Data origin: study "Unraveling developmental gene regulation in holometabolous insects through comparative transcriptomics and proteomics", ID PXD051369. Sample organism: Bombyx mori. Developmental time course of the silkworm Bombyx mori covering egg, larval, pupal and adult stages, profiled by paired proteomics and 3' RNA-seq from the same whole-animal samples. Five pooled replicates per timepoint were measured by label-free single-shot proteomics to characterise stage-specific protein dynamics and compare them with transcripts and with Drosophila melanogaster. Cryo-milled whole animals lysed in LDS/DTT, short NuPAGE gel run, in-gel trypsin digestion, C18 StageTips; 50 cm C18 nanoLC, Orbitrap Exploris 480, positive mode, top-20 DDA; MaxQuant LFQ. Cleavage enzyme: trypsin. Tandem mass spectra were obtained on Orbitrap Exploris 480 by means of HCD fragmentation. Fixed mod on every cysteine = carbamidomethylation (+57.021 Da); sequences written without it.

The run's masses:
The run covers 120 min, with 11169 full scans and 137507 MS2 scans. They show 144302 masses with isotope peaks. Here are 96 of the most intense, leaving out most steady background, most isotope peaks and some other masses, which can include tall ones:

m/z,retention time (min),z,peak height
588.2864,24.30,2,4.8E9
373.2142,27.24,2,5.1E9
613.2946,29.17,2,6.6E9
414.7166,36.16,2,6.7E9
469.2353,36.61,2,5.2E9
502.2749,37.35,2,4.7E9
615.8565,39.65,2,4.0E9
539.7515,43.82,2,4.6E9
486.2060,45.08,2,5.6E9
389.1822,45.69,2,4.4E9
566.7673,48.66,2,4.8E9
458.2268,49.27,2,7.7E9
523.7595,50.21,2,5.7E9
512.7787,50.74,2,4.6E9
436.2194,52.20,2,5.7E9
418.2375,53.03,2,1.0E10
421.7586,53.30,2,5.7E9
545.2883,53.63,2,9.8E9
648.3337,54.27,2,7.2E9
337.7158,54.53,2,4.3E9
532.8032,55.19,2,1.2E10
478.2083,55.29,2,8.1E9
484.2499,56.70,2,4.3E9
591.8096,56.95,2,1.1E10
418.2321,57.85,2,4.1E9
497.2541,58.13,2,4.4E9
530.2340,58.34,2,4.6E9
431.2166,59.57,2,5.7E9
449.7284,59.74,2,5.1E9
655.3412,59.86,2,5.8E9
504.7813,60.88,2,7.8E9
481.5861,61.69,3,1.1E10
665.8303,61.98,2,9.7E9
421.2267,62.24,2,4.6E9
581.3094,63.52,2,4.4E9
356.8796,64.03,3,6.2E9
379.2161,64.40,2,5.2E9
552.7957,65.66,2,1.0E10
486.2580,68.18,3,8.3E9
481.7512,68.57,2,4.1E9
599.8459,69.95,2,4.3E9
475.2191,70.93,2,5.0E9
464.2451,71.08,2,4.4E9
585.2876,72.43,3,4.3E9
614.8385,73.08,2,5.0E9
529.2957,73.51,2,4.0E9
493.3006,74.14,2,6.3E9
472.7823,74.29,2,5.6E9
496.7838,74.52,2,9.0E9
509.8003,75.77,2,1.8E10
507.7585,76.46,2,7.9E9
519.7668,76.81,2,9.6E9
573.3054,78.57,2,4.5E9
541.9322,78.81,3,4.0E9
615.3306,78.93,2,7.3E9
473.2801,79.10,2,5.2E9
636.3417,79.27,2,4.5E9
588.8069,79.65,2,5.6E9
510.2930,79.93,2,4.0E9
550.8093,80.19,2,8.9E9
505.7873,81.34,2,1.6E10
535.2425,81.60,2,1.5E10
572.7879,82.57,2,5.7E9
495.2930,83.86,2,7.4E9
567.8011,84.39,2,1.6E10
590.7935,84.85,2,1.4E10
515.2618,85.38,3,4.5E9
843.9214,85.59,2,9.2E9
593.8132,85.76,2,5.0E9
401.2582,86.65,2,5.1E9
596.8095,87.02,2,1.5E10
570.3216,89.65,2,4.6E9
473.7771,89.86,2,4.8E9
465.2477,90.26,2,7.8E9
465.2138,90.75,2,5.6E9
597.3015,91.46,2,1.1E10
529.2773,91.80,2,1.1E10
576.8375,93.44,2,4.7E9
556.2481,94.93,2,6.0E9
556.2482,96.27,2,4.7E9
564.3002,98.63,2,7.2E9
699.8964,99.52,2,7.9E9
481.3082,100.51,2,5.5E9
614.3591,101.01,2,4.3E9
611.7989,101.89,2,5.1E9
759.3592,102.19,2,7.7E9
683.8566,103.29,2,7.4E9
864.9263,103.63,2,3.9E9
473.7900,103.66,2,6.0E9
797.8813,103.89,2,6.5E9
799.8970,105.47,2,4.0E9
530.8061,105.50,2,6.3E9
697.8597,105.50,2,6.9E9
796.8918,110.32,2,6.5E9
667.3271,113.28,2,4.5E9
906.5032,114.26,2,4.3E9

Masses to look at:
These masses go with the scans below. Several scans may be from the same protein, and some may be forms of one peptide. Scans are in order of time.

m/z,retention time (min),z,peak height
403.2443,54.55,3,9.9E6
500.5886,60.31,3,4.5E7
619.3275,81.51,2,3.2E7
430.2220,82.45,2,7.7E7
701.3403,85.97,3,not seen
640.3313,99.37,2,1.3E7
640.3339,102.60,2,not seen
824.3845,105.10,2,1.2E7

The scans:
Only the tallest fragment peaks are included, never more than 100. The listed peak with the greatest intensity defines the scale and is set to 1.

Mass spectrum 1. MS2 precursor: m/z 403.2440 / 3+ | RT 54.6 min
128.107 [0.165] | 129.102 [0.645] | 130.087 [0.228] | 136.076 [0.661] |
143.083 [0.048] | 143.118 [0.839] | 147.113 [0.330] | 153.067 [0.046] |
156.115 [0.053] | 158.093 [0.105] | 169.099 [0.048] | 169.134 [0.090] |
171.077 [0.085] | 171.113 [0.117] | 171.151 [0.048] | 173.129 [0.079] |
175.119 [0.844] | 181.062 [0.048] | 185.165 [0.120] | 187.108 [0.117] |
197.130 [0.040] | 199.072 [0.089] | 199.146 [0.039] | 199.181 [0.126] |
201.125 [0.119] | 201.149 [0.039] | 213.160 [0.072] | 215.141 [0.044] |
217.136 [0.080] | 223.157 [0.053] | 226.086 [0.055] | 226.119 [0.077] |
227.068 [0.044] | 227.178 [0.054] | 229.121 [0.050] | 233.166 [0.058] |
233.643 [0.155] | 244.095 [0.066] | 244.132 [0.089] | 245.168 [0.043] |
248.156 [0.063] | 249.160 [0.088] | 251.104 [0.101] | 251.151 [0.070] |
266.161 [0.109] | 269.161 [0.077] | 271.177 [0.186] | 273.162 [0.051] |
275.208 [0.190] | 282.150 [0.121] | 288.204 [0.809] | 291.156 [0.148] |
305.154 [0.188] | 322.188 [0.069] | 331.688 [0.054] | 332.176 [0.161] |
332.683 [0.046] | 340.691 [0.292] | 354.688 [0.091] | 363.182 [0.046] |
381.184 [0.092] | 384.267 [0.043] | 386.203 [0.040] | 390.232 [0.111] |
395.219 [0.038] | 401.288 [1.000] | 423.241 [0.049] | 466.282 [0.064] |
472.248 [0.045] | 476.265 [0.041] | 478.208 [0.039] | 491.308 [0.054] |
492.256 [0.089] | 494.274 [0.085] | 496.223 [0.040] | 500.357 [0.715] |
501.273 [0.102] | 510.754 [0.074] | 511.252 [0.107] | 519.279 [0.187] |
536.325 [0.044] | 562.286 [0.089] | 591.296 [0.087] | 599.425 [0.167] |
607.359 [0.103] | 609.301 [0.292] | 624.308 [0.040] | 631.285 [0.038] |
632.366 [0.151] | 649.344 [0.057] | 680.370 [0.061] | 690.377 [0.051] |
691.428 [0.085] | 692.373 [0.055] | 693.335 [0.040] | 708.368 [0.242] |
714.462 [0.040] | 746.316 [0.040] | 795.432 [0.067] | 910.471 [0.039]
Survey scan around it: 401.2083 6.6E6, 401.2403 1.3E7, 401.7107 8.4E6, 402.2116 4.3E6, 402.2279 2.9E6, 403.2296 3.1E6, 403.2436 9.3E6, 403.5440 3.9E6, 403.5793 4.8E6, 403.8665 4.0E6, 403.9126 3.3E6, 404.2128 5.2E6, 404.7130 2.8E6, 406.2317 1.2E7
Fragment annotation: 175.119 y1, 288.204 y2, 401.288 y3, 201.149 y3(2+), 500.357 y4, 599.425 y5, 266.161 b2, 494.274 b4, 609.301 b5, 305.154 b5(2+), 708.368 b6, 354.688 b6(2+), 158.093 y1-17, 271.177 y2-17, 363.182 b3-18, 476.265 b4-18, 591.296 b5-18, 395.219 b7-18(2+), 466.282 a4, 680.370 a6
Interpretation: HKDIDVVIIR, confident
Source protein: Isocitrate dehydrogenase (100329146, D2Y061)

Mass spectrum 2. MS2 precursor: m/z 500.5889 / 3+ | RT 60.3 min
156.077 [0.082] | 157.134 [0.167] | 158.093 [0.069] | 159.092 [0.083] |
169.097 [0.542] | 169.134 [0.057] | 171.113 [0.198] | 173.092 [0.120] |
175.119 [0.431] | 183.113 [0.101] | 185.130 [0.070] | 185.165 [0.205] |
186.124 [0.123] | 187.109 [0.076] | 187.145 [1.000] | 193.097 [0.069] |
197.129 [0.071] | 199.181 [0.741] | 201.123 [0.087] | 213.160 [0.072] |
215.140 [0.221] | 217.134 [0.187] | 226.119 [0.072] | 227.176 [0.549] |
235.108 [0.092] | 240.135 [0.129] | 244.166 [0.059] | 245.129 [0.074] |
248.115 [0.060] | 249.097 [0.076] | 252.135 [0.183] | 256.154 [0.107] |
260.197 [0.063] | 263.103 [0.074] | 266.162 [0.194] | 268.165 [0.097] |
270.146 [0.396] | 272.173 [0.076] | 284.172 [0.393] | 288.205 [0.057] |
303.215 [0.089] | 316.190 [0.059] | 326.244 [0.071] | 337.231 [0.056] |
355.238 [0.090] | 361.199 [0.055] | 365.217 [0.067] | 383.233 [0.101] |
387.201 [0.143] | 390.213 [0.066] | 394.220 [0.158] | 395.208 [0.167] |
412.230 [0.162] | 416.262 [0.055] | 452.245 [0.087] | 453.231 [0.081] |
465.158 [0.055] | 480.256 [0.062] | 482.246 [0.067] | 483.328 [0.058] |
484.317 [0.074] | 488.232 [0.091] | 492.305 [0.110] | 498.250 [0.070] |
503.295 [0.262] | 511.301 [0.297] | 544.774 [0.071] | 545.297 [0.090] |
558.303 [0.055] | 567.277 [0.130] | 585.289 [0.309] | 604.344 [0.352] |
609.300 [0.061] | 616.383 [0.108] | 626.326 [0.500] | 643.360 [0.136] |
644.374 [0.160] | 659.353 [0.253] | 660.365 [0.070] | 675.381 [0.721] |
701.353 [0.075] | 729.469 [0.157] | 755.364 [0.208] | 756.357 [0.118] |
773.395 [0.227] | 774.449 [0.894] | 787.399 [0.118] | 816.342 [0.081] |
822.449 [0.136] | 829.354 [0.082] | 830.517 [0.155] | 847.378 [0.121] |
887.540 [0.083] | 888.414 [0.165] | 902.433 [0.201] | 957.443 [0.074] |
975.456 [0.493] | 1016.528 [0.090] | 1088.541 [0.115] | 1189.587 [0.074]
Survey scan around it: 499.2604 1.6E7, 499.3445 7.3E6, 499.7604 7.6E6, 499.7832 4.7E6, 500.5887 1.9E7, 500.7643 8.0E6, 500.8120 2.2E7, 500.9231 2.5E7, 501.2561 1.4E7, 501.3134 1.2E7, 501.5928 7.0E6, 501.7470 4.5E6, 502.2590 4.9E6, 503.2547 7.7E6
Fragment annotation: 284.172 y2, 412.230 y3, 511.301 y4, 256.154 y4(2+), 626.326 y5, 773.395 y6, 387.201 y6(2+), 888.414 y7, 975.456 y8, 488.232 y8(2+), 544.774 y9(2+), 1189.587 y10, 453.231 y12(3+), 240.135 b3, 266.162 y2-18, 394.220 y3-18, 395.208 y3-17, 609.300 y5-17, 957.443 y8-18, 252.135 internal PAT-18, 270.146 internal PAT, 585.289 internal PATLSD
Interpretation: AAPATLSDFDVQHK, confident
Source protein: Isocitrate dehydrogenase (100329146, D2Y061)

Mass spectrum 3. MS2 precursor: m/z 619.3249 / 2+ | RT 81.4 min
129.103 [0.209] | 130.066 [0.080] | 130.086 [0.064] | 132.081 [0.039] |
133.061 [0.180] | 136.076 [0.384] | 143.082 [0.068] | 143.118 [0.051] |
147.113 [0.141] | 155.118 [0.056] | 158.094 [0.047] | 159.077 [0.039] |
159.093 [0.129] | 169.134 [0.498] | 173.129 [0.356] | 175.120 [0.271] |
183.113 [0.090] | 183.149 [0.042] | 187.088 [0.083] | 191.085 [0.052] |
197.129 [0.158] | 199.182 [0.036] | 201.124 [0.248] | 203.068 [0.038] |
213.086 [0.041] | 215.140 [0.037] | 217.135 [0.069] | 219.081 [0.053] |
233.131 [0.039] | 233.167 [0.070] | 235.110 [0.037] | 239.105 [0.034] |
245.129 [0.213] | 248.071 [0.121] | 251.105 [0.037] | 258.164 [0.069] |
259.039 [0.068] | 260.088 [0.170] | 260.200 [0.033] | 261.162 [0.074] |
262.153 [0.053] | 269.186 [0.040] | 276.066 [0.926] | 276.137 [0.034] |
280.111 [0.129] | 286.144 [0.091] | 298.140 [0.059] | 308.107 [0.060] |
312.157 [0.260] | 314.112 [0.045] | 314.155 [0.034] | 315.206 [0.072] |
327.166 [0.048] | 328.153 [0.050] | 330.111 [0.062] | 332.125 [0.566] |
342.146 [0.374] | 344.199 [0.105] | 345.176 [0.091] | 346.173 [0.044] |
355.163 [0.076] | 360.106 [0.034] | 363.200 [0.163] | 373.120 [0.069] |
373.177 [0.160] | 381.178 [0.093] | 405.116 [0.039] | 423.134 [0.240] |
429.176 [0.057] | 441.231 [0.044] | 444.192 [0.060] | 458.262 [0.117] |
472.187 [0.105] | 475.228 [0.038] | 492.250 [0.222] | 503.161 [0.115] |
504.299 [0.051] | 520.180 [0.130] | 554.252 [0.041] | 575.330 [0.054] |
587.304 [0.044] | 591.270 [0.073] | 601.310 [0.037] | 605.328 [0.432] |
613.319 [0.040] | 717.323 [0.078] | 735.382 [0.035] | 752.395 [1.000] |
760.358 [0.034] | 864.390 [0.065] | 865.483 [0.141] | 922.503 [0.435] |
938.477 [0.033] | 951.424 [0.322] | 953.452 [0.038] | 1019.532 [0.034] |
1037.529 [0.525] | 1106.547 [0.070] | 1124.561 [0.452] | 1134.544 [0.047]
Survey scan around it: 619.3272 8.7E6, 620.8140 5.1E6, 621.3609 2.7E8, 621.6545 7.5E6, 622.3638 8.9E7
Fragment annotation: 175.120 y1, 262.153 y2, 363.200 y3, 605.328 y5, 752.395 y6, 865.483 y7, 922.503 y8, 1037.529 y9, 1124.561 y10, 201.124 b2, 373.177 b4, 158.094 y1-17, 245.129 y2-17, 346.173 y3-17, 1106.547 y10-18, 183.113 b2-18, 298.140 b3-18, 355.163 b4-18, 173.129 a2, 345.176 a4, 260.088 internal SDG
Interpretation: LSDGLFLETSR, confident
Source protein: Isocitrate dehydrogenase (100329146, D2Y061)

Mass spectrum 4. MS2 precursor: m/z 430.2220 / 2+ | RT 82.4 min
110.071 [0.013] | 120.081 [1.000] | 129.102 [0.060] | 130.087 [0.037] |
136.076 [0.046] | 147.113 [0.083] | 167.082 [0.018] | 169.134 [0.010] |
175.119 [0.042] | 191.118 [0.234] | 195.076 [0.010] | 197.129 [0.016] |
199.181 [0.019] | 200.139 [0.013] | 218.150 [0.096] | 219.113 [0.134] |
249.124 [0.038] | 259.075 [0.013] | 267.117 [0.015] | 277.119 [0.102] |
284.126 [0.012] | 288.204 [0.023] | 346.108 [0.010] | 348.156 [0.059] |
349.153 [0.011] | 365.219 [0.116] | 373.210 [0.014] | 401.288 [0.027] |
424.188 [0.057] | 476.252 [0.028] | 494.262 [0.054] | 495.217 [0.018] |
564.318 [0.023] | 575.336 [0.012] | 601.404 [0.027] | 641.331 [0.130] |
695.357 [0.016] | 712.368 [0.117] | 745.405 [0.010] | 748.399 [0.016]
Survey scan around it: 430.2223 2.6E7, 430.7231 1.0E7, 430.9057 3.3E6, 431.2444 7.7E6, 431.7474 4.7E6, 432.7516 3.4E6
Fragment annotation: 147.113 y1, 218.150 y2, 365.219 y3, 494.262 y4, 641.331 y5, 712.368 y6, 219.113 b2, 129.102 y1-18, 130.087 y1-17, 200.139 y2-18, 476.252 y4-18, 191.118 a2, 249.124 internal FE-28, 277.119 internal FE, 348.156 internal AFE, 424.188 internal FEF, 120.081 immonium F
Interpretation: FAFEFAK, confident
Source protein: Isocitrate dehydrogenase (100329146, D2Y061)

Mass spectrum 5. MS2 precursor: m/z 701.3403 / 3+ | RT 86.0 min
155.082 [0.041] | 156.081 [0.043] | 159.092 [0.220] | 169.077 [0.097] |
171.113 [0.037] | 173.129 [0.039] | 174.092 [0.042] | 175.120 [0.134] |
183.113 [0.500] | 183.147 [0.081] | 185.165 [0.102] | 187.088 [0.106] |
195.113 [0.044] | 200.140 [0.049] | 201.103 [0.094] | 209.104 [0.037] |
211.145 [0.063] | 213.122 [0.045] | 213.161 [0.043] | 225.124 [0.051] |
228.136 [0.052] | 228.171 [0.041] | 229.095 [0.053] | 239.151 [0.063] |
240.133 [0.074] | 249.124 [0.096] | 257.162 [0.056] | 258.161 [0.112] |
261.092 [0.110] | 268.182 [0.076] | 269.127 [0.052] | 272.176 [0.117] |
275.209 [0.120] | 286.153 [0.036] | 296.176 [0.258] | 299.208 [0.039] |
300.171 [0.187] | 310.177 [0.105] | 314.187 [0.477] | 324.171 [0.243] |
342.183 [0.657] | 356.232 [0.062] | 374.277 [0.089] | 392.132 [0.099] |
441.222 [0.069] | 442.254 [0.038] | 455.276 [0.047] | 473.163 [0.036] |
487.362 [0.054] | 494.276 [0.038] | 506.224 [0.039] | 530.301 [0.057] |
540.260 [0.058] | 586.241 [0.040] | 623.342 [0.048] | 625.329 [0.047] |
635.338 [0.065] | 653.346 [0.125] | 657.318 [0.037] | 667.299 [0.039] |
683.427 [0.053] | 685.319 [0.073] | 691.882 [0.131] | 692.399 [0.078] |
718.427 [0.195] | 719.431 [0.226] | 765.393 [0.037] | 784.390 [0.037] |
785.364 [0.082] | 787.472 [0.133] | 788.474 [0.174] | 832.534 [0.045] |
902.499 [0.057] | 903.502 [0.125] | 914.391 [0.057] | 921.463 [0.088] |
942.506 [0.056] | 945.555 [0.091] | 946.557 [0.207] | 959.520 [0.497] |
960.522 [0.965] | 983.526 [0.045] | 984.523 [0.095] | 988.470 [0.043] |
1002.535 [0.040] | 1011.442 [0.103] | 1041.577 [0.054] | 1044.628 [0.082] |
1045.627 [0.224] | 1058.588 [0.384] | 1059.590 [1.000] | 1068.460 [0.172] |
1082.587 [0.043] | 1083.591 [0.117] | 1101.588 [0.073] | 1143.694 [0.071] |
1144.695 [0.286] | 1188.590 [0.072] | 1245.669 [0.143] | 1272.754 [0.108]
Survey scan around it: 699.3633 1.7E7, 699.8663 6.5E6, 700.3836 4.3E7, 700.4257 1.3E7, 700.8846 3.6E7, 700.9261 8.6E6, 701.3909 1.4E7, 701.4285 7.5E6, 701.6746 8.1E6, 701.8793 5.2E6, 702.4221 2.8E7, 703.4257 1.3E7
Fragment annotation: 175.120 y1, 494.276 y4, 914.391 y7, 1011.442 y8, 506.224 y8(2+), 1068.460 y9, 209.104 b2, 540.260 b5, 653.346 b6, 921.463 b10, 257.162 y2-17, 635.338 b6-18
Interpretation: HAVTMLPGGGIGPECMGYVR, fairly confident
Source protein: Isocitrate dehydrogenase (100329146, D2Y061)

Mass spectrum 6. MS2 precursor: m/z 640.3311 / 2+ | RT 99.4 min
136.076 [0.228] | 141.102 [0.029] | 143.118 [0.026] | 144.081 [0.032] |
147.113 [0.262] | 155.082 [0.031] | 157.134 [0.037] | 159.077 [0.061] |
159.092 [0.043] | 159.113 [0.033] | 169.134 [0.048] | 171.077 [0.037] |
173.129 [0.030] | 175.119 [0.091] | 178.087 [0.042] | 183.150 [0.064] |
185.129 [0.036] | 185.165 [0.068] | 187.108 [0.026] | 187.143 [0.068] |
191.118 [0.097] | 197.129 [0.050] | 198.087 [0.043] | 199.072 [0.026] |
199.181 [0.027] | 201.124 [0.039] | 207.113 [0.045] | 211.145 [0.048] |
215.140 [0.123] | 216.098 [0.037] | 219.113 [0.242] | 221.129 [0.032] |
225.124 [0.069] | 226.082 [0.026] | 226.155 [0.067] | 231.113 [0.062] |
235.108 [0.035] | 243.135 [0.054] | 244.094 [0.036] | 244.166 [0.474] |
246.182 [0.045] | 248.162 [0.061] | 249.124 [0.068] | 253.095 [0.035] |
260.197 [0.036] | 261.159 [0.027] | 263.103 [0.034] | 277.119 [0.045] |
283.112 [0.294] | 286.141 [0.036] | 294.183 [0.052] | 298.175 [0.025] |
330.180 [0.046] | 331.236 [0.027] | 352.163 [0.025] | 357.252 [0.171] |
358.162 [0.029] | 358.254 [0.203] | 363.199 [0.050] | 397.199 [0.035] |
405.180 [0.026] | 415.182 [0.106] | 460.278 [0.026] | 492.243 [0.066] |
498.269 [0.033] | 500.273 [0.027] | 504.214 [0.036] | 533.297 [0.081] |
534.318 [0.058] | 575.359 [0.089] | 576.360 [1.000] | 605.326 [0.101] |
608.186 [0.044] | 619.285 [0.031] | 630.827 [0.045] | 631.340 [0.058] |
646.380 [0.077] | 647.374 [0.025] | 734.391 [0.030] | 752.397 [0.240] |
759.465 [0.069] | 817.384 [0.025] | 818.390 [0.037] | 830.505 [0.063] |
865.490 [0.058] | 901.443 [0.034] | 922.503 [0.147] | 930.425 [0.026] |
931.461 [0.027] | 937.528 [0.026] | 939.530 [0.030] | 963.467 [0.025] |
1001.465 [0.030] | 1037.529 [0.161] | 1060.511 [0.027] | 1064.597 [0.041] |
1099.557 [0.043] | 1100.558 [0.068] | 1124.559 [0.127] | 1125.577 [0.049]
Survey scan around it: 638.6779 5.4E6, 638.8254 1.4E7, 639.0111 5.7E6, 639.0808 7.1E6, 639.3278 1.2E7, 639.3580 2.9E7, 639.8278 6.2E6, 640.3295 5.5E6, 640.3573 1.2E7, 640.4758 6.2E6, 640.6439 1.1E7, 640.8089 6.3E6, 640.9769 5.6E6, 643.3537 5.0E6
Against scan 3, this peptide measures about 42.01 Da heavier. The peaks in common include that scan's y1, y3, y5, y6, y8, y9 and y10. Shifted by that mass: that scan's b2 to 243.135, b4 to 415.182.
Fragment annotation: 175.119 y1, 363.199 y3, 492.243 y4, 605.326 y5, 752.397 y6, 922.503 y8, 1037.529 y9, 1124.559 y10, 243.135 b2, 358.162 b3, 415.182 b4, 734.391 y6-18, 225.124 b2-18, 215.140 a2
Interpretation: (+42.01)-LSDGLFLETSR, fairly confident
Source protein: Isocitrate dehydrogenase (100329146, D2Y061)

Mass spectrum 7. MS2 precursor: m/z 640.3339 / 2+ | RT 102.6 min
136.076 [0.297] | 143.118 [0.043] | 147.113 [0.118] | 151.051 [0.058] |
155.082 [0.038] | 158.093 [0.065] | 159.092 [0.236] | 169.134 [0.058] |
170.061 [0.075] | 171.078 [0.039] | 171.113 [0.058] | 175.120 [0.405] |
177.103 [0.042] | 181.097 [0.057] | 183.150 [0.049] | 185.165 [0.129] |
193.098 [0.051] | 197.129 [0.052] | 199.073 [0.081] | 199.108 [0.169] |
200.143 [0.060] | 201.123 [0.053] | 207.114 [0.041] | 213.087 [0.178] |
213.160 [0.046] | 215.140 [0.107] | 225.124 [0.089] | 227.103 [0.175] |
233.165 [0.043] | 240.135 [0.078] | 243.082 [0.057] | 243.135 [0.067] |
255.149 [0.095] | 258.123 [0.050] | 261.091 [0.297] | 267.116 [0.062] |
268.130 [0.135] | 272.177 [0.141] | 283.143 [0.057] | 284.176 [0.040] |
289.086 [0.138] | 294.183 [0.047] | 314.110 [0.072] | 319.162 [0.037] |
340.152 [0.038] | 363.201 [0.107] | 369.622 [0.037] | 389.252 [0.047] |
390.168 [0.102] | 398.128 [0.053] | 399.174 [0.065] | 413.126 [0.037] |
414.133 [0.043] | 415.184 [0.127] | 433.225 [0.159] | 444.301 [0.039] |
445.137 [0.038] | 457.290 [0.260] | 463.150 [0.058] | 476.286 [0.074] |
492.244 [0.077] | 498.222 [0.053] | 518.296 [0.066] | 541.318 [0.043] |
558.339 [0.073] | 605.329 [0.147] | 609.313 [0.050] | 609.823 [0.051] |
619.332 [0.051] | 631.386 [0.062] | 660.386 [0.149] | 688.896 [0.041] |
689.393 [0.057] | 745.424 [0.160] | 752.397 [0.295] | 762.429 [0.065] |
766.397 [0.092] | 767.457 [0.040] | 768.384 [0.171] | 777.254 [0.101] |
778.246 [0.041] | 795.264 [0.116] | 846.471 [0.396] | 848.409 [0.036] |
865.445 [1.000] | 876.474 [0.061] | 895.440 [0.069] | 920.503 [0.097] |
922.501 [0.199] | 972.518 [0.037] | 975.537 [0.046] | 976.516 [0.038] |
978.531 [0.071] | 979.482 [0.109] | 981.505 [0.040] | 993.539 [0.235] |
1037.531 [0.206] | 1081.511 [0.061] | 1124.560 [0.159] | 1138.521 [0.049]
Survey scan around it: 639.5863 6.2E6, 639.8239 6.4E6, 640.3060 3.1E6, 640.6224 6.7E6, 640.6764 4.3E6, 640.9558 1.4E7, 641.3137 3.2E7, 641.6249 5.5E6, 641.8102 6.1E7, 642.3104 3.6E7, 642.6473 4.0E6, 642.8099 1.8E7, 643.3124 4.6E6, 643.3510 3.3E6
The same precursor as scan 6, but 3 min later. Recurring here: that scan's y1, y3, y4, y5, y6, y8, y9 and y10.
Fragment annotation: 175.120 y1, 363.201 y3, 492.244 y4, 605.329 y5, 752.397 y6, 922.501 y8, 1037.531 y9, 1124.560 y10, 243.135 b2, 415.184 b4, 158.093 y1-17, 225.124 b2-18, 340.152 b3-18, 215.140 a2
Interpretation: (+42.01)-LSDGLFLETSR, fairly confident
Source protein: Isocitrate dehydrogenase (100329146, D2Y061)

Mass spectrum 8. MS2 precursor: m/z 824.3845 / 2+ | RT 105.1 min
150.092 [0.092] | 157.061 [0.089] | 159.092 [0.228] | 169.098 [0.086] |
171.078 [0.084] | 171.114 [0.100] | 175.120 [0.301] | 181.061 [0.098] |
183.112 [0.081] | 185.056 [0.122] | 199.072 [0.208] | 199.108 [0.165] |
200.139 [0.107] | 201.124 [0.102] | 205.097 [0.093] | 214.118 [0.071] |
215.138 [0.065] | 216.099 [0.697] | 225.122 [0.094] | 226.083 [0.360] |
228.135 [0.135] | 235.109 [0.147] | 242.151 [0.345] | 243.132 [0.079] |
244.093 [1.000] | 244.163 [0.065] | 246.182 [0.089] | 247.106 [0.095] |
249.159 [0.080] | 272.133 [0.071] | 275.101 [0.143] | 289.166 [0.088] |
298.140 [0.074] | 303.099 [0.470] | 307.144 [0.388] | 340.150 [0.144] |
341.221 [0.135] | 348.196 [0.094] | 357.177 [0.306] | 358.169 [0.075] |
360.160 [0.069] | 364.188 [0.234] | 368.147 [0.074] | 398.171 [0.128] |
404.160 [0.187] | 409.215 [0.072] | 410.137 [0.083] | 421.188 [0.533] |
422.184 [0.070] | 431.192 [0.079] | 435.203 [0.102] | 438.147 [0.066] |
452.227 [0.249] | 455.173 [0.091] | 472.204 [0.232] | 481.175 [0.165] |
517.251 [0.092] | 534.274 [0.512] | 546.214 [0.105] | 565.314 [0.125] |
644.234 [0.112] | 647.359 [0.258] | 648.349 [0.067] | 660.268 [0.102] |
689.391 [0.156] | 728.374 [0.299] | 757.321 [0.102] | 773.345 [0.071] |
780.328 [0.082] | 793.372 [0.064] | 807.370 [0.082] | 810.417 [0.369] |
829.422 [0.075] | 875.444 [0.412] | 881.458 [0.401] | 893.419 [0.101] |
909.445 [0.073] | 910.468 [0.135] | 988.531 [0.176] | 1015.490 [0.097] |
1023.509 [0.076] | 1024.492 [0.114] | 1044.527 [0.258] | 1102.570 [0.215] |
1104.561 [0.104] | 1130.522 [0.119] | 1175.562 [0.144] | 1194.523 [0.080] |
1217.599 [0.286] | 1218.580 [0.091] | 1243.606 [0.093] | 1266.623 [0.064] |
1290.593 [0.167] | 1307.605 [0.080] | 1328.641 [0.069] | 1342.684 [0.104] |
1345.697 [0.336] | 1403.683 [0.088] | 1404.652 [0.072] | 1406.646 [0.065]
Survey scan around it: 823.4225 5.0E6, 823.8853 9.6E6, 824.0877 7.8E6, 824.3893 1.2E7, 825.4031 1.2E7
Fragment annotation: 307.144 y2, 421.188 y3, 534.274 y4, 647.359 y5, 810.417 y6, 881.458 y7, 1044.527 y8, 1175.562 y9, 1290.593 y10, 1403.683 y11, 244.093 b2, 357.177 b3, 472.204 b4, 404.160 y3-17, 517.251 y4-17, 226.083 b2-18, 340.150 b3-17, 455.173 b4-17, 216.099 a2, 341.221 internal ILN, 360.160 internal LDM, 398.171 internal YAY, 410.137 internal DMY, 481.175 internal DMYA
Interpretation: NELDMYAYILNCK with an M+1 precursor, confident
Source protein: Isocitrate dehydrogenase (100329146, D2Y061)

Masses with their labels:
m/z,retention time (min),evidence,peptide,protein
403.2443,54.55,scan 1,HKDIDVVIIR,Isocitrate dehydrogenase (D2Y061)
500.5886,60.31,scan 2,AAPATLSDFDVQHK,Isocitrate dehydrogenase (D2Y061)
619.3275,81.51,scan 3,LSDGLFLETSR,Isocitrate dehydrogenase (D2Y061)
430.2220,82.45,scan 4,FAFEFAK,Isocitrate dehydrogenase (D2Y061)
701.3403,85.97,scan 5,HAVTMLPGGGIGPECMGYVR,Isocitrate dehydrogenase (D2Y061)
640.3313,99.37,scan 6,(+42.01)-LSDGLFLETSR,Isocitrate dehydrogenase (D2Y061)
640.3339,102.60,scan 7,(+42.01)-LSDGLFLETSR,Isocitrate dehydrogenase (D2Y061)
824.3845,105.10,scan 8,NELDMYAYILNCK with an M+1 precursor,Isocitrate dehydrogenase (D2Y061)

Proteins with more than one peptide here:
- Scans 1, 2, 3, 4, 5, 6, 7 and 8: 6 peptides of Isocitrate dehydrogenase (100329146, D2Y061). These scans cover residues 25-38, 57-76, 139-151, 160-169, 205-211 and 229-239 of its 388 residues.